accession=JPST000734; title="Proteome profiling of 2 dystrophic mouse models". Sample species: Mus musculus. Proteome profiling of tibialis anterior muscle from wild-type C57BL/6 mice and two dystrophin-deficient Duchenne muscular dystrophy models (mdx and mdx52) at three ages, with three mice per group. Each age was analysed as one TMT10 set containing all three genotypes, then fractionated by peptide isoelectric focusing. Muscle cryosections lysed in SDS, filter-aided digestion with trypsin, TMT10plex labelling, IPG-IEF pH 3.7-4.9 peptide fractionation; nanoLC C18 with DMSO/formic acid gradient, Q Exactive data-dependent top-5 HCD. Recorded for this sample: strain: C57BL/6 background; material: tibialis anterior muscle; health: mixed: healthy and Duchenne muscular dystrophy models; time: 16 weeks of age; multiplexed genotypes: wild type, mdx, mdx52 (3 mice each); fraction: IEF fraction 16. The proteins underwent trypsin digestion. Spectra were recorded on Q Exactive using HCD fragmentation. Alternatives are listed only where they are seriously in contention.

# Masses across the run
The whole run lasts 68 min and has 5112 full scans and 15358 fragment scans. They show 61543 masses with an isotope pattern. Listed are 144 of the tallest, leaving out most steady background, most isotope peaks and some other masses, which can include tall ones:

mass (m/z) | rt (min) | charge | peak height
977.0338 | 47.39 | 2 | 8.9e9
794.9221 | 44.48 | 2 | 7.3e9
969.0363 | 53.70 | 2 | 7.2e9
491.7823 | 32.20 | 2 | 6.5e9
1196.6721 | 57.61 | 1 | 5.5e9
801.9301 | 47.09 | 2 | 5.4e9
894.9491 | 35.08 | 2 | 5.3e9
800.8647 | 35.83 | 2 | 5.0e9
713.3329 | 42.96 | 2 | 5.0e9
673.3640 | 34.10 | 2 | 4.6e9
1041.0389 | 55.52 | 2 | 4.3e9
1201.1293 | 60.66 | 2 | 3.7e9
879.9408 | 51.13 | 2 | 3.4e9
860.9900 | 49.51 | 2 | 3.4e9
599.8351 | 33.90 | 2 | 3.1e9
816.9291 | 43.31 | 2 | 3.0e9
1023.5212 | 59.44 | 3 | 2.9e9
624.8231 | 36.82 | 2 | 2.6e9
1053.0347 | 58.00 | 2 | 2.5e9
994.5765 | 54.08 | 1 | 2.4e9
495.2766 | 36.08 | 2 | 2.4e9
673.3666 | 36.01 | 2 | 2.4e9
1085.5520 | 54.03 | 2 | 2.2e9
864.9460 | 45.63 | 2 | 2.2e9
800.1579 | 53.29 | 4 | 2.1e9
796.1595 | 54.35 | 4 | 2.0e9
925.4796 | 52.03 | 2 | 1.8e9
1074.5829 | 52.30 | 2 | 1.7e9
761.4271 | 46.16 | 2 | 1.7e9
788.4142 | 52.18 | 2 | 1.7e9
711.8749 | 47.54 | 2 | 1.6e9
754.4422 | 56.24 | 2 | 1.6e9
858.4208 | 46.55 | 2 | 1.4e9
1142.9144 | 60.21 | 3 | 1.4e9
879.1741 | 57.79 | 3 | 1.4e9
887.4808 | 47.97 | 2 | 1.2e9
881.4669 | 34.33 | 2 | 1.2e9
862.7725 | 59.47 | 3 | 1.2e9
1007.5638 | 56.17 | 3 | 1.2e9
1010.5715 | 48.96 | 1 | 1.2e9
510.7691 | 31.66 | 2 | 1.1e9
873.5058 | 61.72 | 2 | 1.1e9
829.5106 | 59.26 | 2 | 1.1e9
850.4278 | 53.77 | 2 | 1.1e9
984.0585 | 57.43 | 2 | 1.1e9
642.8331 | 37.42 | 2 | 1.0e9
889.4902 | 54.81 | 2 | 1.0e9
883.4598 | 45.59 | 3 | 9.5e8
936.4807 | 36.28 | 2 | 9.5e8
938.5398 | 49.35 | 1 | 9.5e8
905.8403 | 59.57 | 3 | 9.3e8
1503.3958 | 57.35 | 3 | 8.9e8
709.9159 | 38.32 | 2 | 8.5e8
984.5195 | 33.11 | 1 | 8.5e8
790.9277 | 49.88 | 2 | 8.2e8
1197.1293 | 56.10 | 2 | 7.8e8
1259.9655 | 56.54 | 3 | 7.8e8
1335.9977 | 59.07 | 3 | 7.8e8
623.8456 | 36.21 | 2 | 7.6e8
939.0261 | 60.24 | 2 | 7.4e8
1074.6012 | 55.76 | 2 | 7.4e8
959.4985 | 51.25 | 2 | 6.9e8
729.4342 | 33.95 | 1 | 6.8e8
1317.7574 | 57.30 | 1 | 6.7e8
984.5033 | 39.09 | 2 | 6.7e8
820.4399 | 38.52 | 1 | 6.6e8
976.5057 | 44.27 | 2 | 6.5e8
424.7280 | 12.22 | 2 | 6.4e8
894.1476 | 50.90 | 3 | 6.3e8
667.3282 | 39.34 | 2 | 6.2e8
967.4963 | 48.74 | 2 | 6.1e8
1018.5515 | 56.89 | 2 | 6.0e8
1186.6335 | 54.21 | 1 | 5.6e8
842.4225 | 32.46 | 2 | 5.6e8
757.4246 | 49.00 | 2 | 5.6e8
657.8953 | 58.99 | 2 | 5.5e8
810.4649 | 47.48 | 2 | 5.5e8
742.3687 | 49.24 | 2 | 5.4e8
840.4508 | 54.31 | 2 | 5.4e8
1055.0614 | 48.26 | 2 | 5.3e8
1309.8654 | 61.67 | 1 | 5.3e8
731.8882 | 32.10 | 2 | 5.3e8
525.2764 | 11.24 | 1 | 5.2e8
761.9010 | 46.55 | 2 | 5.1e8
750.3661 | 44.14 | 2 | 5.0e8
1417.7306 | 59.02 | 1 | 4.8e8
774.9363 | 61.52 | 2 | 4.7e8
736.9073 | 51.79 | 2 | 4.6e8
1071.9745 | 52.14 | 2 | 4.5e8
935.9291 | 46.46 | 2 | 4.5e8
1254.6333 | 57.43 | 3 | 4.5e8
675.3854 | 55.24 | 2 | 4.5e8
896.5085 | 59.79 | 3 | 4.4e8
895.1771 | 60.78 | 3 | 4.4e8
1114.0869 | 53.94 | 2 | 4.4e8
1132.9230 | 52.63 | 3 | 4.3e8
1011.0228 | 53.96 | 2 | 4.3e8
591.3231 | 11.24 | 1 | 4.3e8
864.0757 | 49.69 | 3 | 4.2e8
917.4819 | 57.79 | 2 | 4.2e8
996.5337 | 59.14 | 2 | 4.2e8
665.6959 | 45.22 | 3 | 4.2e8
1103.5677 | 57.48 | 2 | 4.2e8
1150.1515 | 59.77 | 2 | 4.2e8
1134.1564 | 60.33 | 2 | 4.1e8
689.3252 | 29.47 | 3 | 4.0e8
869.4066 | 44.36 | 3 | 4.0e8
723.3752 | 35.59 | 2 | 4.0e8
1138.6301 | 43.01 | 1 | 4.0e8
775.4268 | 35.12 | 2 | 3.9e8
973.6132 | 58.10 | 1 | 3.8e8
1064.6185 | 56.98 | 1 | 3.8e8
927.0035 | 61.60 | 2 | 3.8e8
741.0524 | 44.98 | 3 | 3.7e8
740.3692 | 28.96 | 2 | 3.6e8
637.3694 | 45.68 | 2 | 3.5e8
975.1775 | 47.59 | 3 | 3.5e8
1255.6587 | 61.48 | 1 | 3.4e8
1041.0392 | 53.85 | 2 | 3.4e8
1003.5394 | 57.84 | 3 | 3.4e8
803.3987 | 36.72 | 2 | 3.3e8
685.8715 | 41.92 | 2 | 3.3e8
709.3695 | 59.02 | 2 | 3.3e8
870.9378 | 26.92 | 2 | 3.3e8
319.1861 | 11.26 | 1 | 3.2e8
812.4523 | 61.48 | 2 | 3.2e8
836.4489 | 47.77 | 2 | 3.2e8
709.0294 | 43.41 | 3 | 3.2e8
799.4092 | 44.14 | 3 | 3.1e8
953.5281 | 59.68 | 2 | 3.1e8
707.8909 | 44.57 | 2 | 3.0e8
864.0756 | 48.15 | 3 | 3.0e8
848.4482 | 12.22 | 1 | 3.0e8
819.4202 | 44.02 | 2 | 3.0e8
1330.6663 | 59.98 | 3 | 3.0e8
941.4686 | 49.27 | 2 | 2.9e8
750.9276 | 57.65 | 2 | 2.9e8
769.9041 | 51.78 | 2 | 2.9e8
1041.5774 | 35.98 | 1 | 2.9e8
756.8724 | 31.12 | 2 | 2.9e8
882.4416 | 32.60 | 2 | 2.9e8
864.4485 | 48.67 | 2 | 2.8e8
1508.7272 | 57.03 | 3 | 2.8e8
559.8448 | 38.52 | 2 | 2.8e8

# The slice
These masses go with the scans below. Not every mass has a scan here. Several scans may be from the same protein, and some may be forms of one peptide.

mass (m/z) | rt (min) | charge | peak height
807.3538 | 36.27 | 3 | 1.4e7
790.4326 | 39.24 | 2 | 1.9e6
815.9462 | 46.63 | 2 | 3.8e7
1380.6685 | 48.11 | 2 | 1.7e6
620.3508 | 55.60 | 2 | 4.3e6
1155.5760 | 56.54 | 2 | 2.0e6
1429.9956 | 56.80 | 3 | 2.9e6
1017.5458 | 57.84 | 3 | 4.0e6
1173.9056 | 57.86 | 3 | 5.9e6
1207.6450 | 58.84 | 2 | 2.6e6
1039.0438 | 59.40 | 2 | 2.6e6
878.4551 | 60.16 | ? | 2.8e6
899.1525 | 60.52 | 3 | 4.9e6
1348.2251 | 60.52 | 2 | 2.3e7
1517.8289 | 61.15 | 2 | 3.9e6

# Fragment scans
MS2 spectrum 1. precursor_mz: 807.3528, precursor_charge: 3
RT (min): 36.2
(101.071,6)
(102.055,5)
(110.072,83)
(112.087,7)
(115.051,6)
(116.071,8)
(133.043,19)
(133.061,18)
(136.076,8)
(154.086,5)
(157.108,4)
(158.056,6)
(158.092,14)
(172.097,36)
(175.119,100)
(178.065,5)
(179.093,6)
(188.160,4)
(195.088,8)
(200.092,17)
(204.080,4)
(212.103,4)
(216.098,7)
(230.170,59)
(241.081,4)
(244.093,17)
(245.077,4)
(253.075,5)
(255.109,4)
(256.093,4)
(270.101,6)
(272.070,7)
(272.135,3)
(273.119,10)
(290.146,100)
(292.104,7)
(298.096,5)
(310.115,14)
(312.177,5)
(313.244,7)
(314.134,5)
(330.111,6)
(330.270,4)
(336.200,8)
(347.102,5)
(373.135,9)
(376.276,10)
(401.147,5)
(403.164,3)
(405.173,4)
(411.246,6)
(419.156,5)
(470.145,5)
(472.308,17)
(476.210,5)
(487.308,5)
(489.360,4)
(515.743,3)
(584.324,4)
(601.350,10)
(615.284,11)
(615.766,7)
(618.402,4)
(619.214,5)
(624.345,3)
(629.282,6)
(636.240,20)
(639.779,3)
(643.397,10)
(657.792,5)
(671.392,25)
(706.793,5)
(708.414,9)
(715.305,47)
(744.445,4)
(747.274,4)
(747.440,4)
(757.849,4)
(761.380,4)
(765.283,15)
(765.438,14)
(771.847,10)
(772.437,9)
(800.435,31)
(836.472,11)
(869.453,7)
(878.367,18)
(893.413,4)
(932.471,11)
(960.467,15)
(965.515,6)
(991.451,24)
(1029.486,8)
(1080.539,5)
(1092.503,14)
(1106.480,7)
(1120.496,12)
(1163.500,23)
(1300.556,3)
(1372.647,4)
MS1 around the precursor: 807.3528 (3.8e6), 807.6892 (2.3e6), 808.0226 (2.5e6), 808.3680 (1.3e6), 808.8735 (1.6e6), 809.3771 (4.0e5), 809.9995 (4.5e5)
Best candidate: [+229.1629]-VNK[+100.0160]EC[+57.0215]C[+57.0215]HGDLLEC[+57.0215]ADDR [fairly confident, 90%]
Source protein: Albumin (Alb, P07724)
Peak assignments: [(102.06, "imm E"), (110.07, "imm H"), (112.09, "imm R-NH3"), (133.04, "imm C(cam)"), (157.11, "y1-H2O"), (158.09, "y1-NH3"), (175.12, "y1"), (195.09, "int(HG)"), (230.17, "intact tag"), (270.10, "int(C[+57.0215]H-CO)"), (272.14, "y2-H2O"), (273.12, "y2-NH3"), (290.15, "y2"), (298.10, "int(C[+57.0215]H)"), (310.12, "int(HGD)"), (336.20, "b3++"), (347.10, "int(C[+57.0215]AD)"), (403.16, "int(LEC[+57.0215])"), (405.17, "y3"), (470.15, "int(C[+57.0215]HGD)"), (476.21, "y4"), (619.21, "y5-NH3"), (629.28, "b7++"), (636.24, "y5"), (643.40, "a3"), (657.79, "b8++"), (671.39, "b3"), (706.79, "b9-NH3++"), (715.31, "b9++"), (747.27, "y6-H2O"), (765.28, "y6"), (771.85, "b10++"), (772.44, "a4"), (800.44, "b4"), (878.37, "y7"), (932.47, "a5"), (960.47, "b5"), (991.45, "y8"), (1092.50, "a6"), (1106.48, "y9"), (1120.50, "b6"), (1163.50, "y10"), (1300.56, "y11")]

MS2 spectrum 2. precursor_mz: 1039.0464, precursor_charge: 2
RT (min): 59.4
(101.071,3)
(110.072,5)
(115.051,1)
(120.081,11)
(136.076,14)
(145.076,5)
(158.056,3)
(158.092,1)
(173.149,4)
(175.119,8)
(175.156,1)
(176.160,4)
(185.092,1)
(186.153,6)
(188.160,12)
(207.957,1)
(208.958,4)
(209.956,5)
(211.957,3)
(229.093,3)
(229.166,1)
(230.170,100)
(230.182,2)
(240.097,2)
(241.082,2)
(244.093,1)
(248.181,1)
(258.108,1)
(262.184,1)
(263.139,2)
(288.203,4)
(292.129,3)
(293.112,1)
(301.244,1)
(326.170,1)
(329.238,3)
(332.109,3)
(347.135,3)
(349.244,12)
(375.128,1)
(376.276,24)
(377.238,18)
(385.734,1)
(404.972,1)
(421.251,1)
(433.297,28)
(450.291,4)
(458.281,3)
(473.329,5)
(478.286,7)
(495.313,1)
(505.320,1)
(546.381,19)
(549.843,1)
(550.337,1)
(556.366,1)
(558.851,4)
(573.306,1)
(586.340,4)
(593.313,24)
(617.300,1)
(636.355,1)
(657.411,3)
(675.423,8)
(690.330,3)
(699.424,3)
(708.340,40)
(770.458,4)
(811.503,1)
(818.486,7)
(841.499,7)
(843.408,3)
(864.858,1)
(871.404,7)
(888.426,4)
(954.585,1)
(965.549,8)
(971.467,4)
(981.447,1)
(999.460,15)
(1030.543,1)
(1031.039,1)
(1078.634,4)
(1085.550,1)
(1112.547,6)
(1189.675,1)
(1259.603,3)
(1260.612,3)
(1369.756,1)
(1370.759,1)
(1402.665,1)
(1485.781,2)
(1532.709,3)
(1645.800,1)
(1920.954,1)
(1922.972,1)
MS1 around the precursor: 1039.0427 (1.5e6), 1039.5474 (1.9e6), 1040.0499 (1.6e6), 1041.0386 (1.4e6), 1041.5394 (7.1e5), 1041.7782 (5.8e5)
Best candidate: [+229.1629]-FTDDYQLFE[+14.0157]ELGK[+229.1629] [fairly confident, 90%]
Source protein: Calcium/calmodulin-dependent protein kinase type II subunit gamma (Camk2g, Q923T9)
Peak assignments: [(101.07, "imm Q"), (120.08, "imm F"), (136.08, "imm Y"), (230.17, "intact tag"), (292.13, "int(YQ)"), (332.11, "int(TDD)"), (349.24, "a1"), (376.28, "y1"), (377.24, "b1"), (433.30, "y2"), (450.29, "a2"), (478.29, "b2"), (546.38, "y3"), (593.31, "b3"), (657.41, "y4-H2O"), (675.42, "y4"), (690.33, "b4-H2O"), (708.34, "b4"), (818.49, "y5"), (843.41, "a5"), (871.40, "b5"), (965.55, "y6"), (971.47, "a6"), (981.45, "b6-H2O"), (999.46, "b6"), (1030.54, "parent-NH3++"), (1031.04, "parent-NH3++ 13C"), (1078.63, "y7"), (1112.55, "b7"), (1189.68, "y8-NH3"), (1259.60, "b8"), (1260.61, "b8 13C"), (1369.76, "y9"), (1370.76, "y9 13C"), (1402.67, "b9")]

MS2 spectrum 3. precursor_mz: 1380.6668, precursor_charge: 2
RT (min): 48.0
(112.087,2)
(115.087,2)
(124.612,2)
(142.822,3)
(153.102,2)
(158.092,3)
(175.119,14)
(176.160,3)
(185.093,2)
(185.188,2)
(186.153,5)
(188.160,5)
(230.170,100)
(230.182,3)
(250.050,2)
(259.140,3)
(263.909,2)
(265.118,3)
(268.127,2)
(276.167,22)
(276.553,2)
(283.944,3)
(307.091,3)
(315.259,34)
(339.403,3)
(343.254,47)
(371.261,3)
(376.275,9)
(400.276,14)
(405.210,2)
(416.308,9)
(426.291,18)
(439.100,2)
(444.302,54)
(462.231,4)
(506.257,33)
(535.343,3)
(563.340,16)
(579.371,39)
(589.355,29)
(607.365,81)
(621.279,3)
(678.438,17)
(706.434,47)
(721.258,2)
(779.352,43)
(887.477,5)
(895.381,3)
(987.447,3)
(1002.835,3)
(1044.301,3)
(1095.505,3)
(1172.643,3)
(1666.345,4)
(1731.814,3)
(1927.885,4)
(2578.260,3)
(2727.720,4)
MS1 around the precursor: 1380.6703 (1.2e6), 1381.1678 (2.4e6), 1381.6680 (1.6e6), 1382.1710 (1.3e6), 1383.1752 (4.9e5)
Best candidate: [+229.1629]-ITYVPM[+15.9949]TGGAPSM[+15.9949]VTVDGTDTETR [fairly confident, 90%]
Source protein: Tenascin (Tnc, Q80YX1)
Peak assignments: [(112.09, "imm R-NH3"), (158.09, "y1-NH3"), (175.12, "y1"), (185.09, "int(PS)"), (230.17, "intact tag"), (259.14, "y2-NH3"), (265.12, "int(TY)"), (276.17, "y2"), (315.26, "a1"), (343.25, "b1"), (405.21, "y3"), (416.31, "a2"), (426.29, "b2-H2O"), (444.30, "b2"), (506.26, "y4"), (579.37, "a3"), (589.36, "b3-H2O"), (607.37, "b3"), (621.28, "y5"), (678.44, "a4"), (706.43, "b4"), (779.35, "y7")]

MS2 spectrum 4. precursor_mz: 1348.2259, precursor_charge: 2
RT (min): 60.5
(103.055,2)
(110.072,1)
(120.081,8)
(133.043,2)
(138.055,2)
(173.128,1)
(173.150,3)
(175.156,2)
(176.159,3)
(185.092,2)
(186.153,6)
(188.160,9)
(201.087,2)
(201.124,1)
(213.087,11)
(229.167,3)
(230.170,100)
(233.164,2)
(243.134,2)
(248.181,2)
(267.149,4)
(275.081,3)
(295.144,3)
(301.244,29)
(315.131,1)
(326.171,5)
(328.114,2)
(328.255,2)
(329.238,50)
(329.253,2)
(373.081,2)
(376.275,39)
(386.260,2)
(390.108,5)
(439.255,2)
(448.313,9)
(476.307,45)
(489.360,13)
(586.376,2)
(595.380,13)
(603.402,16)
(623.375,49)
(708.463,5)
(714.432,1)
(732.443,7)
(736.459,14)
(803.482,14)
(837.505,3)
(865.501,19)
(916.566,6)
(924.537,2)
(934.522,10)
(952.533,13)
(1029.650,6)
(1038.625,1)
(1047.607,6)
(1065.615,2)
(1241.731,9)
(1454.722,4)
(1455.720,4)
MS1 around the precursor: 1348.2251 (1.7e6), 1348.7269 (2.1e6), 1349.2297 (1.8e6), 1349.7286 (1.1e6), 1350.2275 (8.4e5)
Best candidate: [+229.1629]-VFFIESIC[+57.0215]NDPDIIAENIK[+229.1629] [confident, 99%]
Source protein: 6-phosphofructo-2-kinase/fructose-2,6-bisphosphatase 1 (Pfkfb1, P70266)
Peak assignments: [(120.08, "imm F"), (133.04, "imm C(cam)"), (173.13, "int(SI-CO)"), (185.09, "int(DP-CO)"), (201.09, "int(AE)"), (201.12, "int(SI)"), (213.09, "int(DP)"), (230.17, "intact tag"), (243.13, "int(IE)"), (267.15, "int(FF-CO)"), (275.08, "int(C[+57.0215]N)"), (295.14, "int(FF)"), (301.24, "a1"), (315.13, "int(AEN)"), (326.17, "int(PDI)"), (328.11, "int(DPD)"), (329.24, "b1"), (376.28, "y1"), (390.11, "int(C[+57.0215]ND)"), (439.26, "int(PDII)"), (448.31, "a2"), (476.31, "b2"), (489.36, "y2"), (586.38, "y3-NH3"), (595.38, "a3"), (603.40, "y3"), (623.38, "b3"), (708.46, "a4"), (714.43, "y4-H2O"), (732.44, "y4"), (736.46, "b4"), (803.48, "y5"), (837.51, "a5"), (865.50, "b5"), (916.57, "y6"), (924.54, "a6"), (934.52, "b6-H2O"), (952.53, "b6"), (1029.65, "y7"), (1047.61, "b7-H2O"), (1065.62, "b7"), (1241.73, "y9"), (1454.72, "b10"), (1455.72, "b10 13C")]

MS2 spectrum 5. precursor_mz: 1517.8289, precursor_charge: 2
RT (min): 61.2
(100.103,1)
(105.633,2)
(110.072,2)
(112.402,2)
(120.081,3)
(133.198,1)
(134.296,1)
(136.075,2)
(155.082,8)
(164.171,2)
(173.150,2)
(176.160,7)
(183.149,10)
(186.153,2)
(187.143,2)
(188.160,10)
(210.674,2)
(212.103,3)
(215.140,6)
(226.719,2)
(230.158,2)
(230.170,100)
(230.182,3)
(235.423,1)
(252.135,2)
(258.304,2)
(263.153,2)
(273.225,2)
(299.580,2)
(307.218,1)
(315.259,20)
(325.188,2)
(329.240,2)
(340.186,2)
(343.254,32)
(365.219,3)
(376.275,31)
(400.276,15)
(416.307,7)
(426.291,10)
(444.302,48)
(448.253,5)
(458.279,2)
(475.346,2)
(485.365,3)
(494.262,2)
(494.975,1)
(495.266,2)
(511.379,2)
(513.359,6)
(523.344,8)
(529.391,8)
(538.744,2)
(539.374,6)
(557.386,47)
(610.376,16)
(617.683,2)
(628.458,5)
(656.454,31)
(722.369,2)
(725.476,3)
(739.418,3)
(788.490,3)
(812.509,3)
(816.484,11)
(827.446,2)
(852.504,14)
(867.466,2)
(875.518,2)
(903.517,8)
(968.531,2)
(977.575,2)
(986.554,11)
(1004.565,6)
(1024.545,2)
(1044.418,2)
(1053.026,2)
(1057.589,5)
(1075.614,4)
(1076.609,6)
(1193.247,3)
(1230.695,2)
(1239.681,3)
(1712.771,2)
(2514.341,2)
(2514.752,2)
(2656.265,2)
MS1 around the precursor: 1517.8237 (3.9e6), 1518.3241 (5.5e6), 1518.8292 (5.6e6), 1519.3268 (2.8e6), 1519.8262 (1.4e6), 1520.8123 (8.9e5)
Best candidate: [+229.1629]-LTLVC[+57.0215]STAPGPLELDLTGDLESFK[+229.1629] [confident, 99%]
Source protein: Rho GDP-dissociation inhibitor 1 (Arhgdia, Q99PT1)
Peak assignments: [(120.08, "imm F"), (155.08, "int(PG)"), (187.14, "int(TL-CO)"), (215.14, "int(TL)"), (230.17, "intact tag"), (252.14, "int(PGP)"), (315.26, "a1"), (340.19, "int(PLE)"), (343.25, "b1"), (365.22, "int(PGPL)"), (376.28, "y1"), (416.31, "a2"), (426.29, "b2-H2O"), (444.30, "b2"), (494.26, "int(PGPLE)"), (523.34, "y2"), (529.39, "a3"), (539.37, "b3-H2O"), (557.39, "b3"), (610.38, "y3"), (628.46, "a4"), (656.45, "b4"), (739.42, "y4"), (788.49, "a5"), (816.48, "b5"), (852.50, "y5"), (875.52, "a6"), (903.52, "b6"), (986.55, "b7-H2O"), (1004.57, "b7"), (1024.55, "y7"), (1057.59, "b8-H2O")]

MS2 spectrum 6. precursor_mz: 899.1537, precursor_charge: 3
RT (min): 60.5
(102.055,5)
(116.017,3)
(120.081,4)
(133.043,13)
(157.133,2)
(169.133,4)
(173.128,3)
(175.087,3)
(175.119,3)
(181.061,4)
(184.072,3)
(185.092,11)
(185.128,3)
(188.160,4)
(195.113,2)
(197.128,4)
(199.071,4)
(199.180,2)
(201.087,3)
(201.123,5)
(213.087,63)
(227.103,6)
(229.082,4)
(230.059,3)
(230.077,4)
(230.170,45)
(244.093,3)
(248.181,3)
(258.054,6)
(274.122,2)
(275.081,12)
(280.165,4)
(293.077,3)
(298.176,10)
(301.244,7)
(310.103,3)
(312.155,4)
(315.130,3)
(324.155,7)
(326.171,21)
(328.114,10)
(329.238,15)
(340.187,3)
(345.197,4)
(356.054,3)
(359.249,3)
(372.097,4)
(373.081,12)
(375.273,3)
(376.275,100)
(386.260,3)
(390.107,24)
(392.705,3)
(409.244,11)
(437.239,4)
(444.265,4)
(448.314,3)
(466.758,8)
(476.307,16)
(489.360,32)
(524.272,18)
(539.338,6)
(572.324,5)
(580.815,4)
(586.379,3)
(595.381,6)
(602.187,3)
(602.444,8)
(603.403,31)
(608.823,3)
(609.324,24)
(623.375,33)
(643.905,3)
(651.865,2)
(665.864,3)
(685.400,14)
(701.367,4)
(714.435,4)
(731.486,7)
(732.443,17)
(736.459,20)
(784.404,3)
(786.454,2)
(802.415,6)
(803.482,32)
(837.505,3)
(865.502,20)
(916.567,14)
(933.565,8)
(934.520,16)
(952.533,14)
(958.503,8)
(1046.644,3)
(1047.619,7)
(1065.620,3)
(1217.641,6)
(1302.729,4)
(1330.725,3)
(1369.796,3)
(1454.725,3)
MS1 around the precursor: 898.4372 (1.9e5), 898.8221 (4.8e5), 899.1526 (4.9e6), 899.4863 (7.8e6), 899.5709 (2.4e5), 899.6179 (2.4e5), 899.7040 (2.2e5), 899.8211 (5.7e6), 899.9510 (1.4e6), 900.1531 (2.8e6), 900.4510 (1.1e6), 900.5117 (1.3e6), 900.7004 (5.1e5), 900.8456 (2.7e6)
Same neutral mass as scan 4, at another charge and at about the same time. Recurring here: scan 4's b7, b10, y1, y2, y3, y4, y5 and y6.
Best candidate: [+229.1629]-VFFIESIC[+57.0215]NDPDIIAENIK[+229.1629] [confident, 99%]
Source protein: 6-phosphofructo-2-kinase/fructose-2,6-bisphosphatase 1 (Pfkfb1, P70266)
Peak assignments: [(102.06, "imm E"), (120.08, "imm F"), (133.04, "imm C(cam)"), (157.13, "int(IA-CO)"), (173.13, "int(SI-CO)"), (185.09, "int(DP-CO)"), (185.13, "int(IA)"), (201.09, "int(AE)"), (201.12, "int(SI)"), (213.09, "int(DP)"), (230.08, "int(ND)"), (230.17, "intact tag"), (244.09, "int(EN)"), (274.12, "int(IC[+57.0215])"), (275.08, "int(C[+57.0215]N)"), (301.24, "a1"), (315.13, "int(AEN)"), (326.17, "int(PDI)"), (328.11, "int(DPD)"), (329.24, "b1"), (359.25, "y1-NH3"), (376.28, "y1"), (390.11, "int(C[+57.0215]ND)"), (448.31, "a2"), (476.31, "b2"), (489.36, "y2"), (586.38, "y3-NH3"), (595.38, "a3"), (603.40, "y3"), (623.38, "b3"), (714.44, "y4-H2O"), (732.44, "y4"), (736.46, "b4"), (786.45, "y5-NH3"), (803.48, "y5"), (837.51, "a5"), (865.50, "b5"), (916.57, "y6"), (934.52, "b6-H2O"), (952.53, "b6"), (1065.62, "b7"), (1454.73, "b10")]

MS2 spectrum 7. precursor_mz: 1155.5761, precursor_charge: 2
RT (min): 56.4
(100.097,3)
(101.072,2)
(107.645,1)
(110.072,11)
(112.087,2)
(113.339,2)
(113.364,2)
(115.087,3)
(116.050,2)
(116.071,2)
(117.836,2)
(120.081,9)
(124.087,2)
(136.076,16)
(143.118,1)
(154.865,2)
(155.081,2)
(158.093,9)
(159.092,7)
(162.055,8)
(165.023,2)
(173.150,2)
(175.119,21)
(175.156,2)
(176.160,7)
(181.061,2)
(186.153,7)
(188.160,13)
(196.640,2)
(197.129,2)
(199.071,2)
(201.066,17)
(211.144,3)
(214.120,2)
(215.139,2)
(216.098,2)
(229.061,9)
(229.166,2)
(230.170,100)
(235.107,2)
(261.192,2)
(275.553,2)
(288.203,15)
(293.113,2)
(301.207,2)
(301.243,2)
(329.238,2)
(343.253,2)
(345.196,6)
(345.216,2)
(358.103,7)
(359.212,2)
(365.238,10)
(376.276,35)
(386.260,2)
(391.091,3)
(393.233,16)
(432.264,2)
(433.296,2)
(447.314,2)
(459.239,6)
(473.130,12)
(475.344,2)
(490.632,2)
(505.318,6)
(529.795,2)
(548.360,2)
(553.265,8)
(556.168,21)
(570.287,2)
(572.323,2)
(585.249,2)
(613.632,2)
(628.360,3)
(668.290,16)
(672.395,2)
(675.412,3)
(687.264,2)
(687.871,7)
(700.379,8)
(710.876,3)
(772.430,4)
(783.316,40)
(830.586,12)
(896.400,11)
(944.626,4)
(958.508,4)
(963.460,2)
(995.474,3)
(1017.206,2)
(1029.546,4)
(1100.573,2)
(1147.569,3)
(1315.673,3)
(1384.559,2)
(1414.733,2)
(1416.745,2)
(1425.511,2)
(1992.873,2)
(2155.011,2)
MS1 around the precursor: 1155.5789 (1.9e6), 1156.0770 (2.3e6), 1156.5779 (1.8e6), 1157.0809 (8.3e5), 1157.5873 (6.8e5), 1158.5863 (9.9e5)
Best candidate: [+229.1629]-YC[+57.0215]DDIVNTAAWGGQLELR [confident, 99%]
Source protein: Deubiquitinase OTUD6B (Otud6b, Q8K2H2)
Peak assignments: [(101.07, "imm Q"), (112.09, "imm R-NH3"), (136.08, "imm Y"), (158.09, "y1-NH3"), (159.09, "imm W"), (175.12, "y1"), (230.17, "intact tag"), (288.20, "y2"), (365.24, "a1"), (391.09, "int(C[+57.0215]DD)"), (393.23, "b1"), (553.27, "b2"), (668.29, "b3"), (772.43, "y7"), (783.32, "b4"), (896.40, "b5"), (958.51, "y8"), (995.47, "b6"), (1029.55, "y9"), (1100.57, "y10"), (1315.67, "y12"), (1414.73, "y13")]

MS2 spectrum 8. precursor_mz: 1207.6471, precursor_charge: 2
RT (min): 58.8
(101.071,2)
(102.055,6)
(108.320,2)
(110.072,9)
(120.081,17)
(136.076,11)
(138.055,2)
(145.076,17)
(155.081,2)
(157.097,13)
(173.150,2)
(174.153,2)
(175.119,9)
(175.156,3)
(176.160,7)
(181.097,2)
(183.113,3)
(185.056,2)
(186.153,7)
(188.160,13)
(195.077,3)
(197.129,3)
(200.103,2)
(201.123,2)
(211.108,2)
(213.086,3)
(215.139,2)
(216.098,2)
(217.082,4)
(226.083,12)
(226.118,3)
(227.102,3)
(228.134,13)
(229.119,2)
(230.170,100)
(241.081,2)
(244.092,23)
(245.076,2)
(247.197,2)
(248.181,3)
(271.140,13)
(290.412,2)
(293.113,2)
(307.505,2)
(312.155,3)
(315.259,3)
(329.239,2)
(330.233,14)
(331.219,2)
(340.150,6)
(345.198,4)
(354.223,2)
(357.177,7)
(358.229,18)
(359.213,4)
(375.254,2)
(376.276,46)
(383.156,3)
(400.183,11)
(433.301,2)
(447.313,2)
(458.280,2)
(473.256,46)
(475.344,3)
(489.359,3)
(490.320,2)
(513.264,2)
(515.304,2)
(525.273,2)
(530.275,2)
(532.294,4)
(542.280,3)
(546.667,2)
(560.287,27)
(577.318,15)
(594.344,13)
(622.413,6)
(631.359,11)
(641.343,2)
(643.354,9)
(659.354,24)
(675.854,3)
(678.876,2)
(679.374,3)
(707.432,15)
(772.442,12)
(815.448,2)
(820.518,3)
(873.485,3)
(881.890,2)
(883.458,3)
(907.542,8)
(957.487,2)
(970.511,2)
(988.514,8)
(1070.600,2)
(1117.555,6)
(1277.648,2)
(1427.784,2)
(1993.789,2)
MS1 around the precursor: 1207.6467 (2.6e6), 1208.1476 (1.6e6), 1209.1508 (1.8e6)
Best candidate: [+229.1629]-QDSVITDEINYSLIW[+31.9898]K[+229.1629] [fairly confident, 90%]
Source protein: Glutamate--cysteine ligase catalytic subunit (Gclc, P97494)
Peak assignments: [(101.07, "imm Q"), (102.06, "imm E"), (136.08, "imm Y"), (230.17, "intact tag"), (330.23, "a1"), (357.18, "int(EIN)"), (358.23, "b1"), (376.28, "y1"), (473.26, "b2"), (532.29, "a3"), (542.28, "b3-H2O"), (560.29, "b3"), (577.32, "y2-NH3"), (594.34, "y2"), (631.36, "a4"), (641.34, "b4-H2O"), (659.35, "b4"), (707.43, "y3"), (772.44, "b5"), (820.52, "y4"), (873.49, "b6"), (907.54, "y5"), (970.51, "b7-H2O"), (988.51, "b7"), (1070.60, "y6"), (1117.56, "b8")]

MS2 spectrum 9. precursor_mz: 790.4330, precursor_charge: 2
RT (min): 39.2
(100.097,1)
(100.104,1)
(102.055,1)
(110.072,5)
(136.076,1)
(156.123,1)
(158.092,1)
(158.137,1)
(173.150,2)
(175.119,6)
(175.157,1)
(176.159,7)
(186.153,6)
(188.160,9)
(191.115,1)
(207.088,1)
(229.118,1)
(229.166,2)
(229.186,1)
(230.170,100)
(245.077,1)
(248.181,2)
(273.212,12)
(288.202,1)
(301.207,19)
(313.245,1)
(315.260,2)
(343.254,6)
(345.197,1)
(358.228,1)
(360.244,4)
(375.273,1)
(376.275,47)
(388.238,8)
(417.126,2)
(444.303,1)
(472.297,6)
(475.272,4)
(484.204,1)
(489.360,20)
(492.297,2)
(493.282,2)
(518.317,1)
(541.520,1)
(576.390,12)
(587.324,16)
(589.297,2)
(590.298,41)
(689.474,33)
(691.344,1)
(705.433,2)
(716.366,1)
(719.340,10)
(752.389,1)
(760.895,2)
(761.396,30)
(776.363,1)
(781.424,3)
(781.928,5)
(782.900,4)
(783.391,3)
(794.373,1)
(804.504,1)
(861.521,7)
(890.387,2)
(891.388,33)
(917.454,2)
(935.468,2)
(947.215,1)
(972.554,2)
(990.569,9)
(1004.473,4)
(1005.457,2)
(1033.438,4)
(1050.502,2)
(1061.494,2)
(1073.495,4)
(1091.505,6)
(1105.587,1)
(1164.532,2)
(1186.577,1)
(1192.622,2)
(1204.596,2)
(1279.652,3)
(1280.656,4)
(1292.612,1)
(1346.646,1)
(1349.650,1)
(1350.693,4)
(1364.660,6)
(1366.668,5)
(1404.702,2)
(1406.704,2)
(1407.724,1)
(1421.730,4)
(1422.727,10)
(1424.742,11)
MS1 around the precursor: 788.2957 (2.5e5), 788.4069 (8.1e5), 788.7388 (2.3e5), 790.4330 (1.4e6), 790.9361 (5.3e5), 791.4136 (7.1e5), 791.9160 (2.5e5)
Best candidate: [+229.1629]-ASSDEGDLSLK[+229.1629] [confident, 99%]
Source protein: Myosin XVIIIb (Myo18b, E9PV66)
Peak assignments: [(102.06, "imm E"), (229.12, "int(DL)"), (230.17, "intact tag"), (245.08, "int(DE)"), (273.21, "a1"), (301.21, "b1"), (360.24, "a2"), (376.28, "y1"), (388.24, "b2"), (417.13, "int(DEGD)"), (475.27, "b3"), (489.36, "y2"), (576.39, "y3"), (590.30, "b4"), (689.47, "y4"), (691.34, "a5"), (719.34, "b5"), (776.36, "b6"), (781.42, "parent-H2O++"), (781.93, "parent-H2O++ 13C"), (804.50, "y5"), (861.52, "y6"), (891.39, "b7"), (972.55, "y7-H2O"), (990.57, "y7"), (1004.47, "b8"), (1073.50, "b9-H2O"), (1091.51, "b9"), (1105.59, "y8"), (1186.58, "b10-H2O"), (1192.62, "y9"), (1204.60, "b10"), (1279.65, "y10"), (1280.66, "y10 13C")]

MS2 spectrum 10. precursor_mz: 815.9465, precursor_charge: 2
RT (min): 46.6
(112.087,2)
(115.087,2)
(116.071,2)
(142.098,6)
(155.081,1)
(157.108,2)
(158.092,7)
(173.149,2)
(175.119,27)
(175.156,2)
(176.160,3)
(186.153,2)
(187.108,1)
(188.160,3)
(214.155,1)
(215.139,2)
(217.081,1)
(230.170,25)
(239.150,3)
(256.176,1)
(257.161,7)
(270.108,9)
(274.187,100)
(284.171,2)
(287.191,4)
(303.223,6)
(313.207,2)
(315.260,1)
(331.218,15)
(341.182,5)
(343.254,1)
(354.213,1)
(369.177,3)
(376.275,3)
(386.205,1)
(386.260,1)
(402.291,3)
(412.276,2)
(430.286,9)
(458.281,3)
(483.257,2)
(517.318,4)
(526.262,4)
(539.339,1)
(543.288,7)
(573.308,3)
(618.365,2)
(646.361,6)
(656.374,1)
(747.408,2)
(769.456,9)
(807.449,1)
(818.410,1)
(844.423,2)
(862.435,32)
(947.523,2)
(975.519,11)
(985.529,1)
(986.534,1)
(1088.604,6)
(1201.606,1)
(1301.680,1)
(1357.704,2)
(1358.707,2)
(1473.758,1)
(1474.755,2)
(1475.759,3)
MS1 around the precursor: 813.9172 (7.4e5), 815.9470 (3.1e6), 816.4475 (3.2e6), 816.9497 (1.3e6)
Best candidate: [+229.1629]-TVSETDIIPGDVR [confident, 99%]
Source protein: Xin actin-binding repeat-containing protein 2 (Xirp2, Q4U4S6)
Peak assignments: [(112.09, "imm R-NH3"), (155.08, "int(PG)"), (157.11, "y1-H2O"), (158.09, "y1-NH3"), (175.12, "y1"), (187.11, "int(VS)"), (217.08, "int(SE)"), (230.17, "intact tag"), (256.18, "y2-H2O"), (257.16, "y2-NH3"), (270.11, "int(PGD)"), (274.19, "y2"), (303.22, "a1"), (331.22, "b1"), (369.18, "int(PGDV)"), (402.29, "a2"), (412.28, "b2-H2O"), (430.29, "b2"), (517.32, "b3"), (526.26, "y5-NH3"), (543.29, "y5"), (618.37, "a4"), (646.36, "b4"), (656.37, "y6"), (747.41, "b5"), (769.46, "y7"), (844.42, "b6-H2O"), (862.44, "b6"), (947.52, "a7"), (975.52, "b7"), (985.53, "y9"), (986.53, "y9 13C"), (1088.60, "b8"), (1201.61, "y11"), (1357.70, "b11"), (1358.71, "b11 13C")]

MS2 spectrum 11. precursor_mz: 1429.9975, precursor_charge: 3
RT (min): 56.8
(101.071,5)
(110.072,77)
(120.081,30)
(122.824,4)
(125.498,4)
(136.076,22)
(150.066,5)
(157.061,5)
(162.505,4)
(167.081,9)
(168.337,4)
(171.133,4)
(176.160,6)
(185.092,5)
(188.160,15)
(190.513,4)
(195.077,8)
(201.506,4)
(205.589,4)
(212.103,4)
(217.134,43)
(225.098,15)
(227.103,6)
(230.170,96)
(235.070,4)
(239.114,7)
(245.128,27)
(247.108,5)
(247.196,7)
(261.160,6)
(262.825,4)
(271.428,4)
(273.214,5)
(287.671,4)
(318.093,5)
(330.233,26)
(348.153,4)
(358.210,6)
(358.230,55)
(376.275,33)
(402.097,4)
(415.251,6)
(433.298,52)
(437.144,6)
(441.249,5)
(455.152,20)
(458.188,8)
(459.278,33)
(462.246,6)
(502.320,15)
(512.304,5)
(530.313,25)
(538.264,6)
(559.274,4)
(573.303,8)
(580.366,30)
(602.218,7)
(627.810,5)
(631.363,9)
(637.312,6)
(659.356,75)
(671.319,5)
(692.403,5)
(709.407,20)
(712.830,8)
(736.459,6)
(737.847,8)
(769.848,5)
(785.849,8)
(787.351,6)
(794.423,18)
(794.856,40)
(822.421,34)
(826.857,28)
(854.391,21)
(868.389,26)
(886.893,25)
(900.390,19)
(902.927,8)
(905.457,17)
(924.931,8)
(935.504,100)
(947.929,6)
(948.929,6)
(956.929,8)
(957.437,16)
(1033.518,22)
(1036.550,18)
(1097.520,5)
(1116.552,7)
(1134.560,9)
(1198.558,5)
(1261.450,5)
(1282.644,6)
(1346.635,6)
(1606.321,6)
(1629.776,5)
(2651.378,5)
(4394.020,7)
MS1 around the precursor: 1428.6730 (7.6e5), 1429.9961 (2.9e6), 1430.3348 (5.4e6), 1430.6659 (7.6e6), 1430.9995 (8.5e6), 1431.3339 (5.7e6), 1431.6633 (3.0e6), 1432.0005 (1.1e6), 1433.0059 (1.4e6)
Best candidate: [+229.1629]-QTAEYM[+15.9949]QTHSDDFLPFLTNPSTGDM[+15.9949]YTPEEFGK[+229.1629] [confident, 99%]
Source protein: Deubiquitinase OTUD6B (Otud6b, Q8K2H2)
Peak assignments: [(101.07, "imm Q"), (110.07, "imm H"), (120.08, "imm F"), (136.08, "imm Y"), (167.08, "int(PS-H2O)"), (185.09, "int(PS)"), (212.10, "int(NP)"), (217.13, "int(PF-CO)"), (225.10, "int(HS)"), (227.10, "int(PE)"), (230.17, "intact tag"), (239.11, "int(TH)"), (245.13, "int(PF)"), (261.16, "int(FL)"), (318.09, "int(SDD)"), (330.23, "a1"), (358.21, "int(FLP)"), (358.23, "b1"), (376.28, "y1"), (433.30, "y2"), (455.15, "int(HSDD)"), (458.19, "int(PSTGD)"), (459.28, "b2"), (502.32, "a3"), (512.30, "b3-H2O"), (530.31, "b3"), (573.30, "int(PFLTN)"), (580.37, "y3"), (631.36, "a4"), (659.36, "b4"), (709.41, "y4"), (794.42, "a5"), (822.42, "b5"), (826.86, "b12++"), (900.39, "b13++"), (905.46, "b6-CH4SO"), (935.50, "y6"), (947.93, "b14-H2O++"), (956.93, "b14++"), (957.44, "b14++ 13C"), (1033.52, "b7-CH4SO"), (1036.55, "y7"), (1097.52, "b7"), (1134.56, "b8-CH4SO"), (1198.56, "b8"), (1282.64, "y9-CH4SO")]

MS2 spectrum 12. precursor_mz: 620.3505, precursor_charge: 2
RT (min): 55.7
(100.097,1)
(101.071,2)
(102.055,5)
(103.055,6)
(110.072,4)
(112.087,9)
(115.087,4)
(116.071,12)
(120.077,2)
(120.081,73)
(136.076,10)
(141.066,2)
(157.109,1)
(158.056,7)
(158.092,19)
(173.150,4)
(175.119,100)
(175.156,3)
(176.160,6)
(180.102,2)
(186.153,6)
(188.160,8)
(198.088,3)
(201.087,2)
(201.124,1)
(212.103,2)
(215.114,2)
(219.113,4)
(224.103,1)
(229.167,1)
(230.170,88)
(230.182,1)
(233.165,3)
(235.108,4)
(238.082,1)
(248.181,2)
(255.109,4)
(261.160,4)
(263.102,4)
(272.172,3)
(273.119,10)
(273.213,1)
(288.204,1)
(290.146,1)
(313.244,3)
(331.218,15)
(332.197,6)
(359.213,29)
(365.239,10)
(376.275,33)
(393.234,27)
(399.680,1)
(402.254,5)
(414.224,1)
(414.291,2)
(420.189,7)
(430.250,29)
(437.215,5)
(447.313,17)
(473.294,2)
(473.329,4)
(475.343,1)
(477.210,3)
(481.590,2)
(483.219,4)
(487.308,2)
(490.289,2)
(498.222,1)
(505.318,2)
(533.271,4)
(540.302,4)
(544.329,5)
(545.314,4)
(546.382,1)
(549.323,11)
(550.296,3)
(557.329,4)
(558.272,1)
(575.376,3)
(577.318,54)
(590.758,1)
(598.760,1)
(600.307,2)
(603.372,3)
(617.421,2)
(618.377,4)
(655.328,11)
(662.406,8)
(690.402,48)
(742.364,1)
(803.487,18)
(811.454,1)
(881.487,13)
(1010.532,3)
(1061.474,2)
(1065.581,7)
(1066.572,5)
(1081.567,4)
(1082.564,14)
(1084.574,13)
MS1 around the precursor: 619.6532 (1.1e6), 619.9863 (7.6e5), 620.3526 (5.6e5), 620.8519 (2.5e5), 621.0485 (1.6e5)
Best candidate: [+229.1629]-EAFLLFDR [confident, 99%]
Source protein: Myosin light chain 1/3, skeletal muscle isoform (Myl1, P05977) (or a close relative)
Peak assignments: [(102.06, "imm E"), (112.09, "imm R-NH3"), (120.08, "imm F"), (157.11, "y1-H2O"), (158.09, "y1-NH3"), (175.12, "y1"), (219.11, "int(AF)"), (230.17, "intact tag"), (233.17, "int(FL-CO)"), (235.11, "int(FD-CO)"), (261.16, "int(FL)"), (263.10, "int(FD)"), (273.12, "y2-NH3"), (290.15, "y2"), (331.22, "a1"), (332.20, "y5++"), (359.21, "b1"), (402.25, "a2"), (420.19, "y3-NH3"), (430.25, "b2"), (437.22, "y3"), (533.27, "y4-NH3"), (549.32, "a3"), (550.30, "y4"), (577.32, "b3"), (662.41, "a4"), (690.40, "b4"), (803.49, "b5"), (881.49, "y7"), (1065.58, "b7")]

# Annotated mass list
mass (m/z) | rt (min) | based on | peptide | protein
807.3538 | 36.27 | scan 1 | [+229.1629]-VNK[+100.0160]EC[+57.0215]C[+57.0215]HGDLLEC[+57.0215]ADDR | Alb
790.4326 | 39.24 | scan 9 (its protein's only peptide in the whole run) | [+229.1629]-ASSDEGDLSLK[+229.1629] | Myo18b (rests on one peptide)
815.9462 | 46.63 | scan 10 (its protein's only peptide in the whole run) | [+229.1629]-TVSETDIIPGDVR | Xirp2 (rests on one peptide)
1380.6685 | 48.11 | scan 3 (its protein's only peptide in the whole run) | [+229.1629]-ITYVPM[+15.9949]TGGAPSM[+15.9949]VTVDGTDTETR | Tnc (rests on one peptide)
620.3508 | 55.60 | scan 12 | [+229.1629]-EAFLLFDR | Myl1 (or a close relative)
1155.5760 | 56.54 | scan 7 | [+229.1629]-YC[+57.0215]DDIVNTAAWGGQLELR | Otud6b
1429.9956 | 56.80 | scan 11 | [+229.1629]-QTAEYM[+15.9949]QTHSDDFLPFLTNPSTGDM[+15.9949]YTPEEFGK[+229.1629] | Otud6b
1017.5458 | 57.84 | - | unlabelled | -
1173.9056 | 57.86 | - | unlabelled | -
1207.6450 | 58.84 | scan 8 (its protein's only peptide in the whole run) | [+229.1629]-QDSVITDEINYSLIW[+31.9898]K[+229.1629] | Gclc (rests on one peptide)
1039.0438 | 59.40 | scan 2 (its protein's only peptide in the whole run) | [+229.1629]-FTDDYQLFE[+14.0157]ELGK[+229.1629] | Camk2g (rests on one peptide)
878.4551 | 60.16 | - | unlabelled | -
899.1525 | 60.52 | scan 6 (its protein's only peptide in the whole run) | [+229.1629]-VFFIESIC[+57.0215]NDPDIIAENIK[+229.1629] | Pfkfb1 (rests on one peptide)
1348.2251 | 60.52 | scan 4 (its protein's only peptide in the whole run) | [+229.1629]-VFFIESIC[+57.0215]NDPDIIAENIK[+229.1629] | Pfkfb1 (rests on one peptide)
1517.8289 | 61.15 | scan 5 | [+229.1629]-LTLVC[+57.0215]STAPGPLELDLTGDLESFK[+229.1629] | Arhgdia

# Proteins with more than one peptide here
- Scans 7 and 11: 2 peptides of Deubiquitinase OTUD6B (Otud6b, Q8K2H2). These scans cover residues 183-233 of its 294 residues.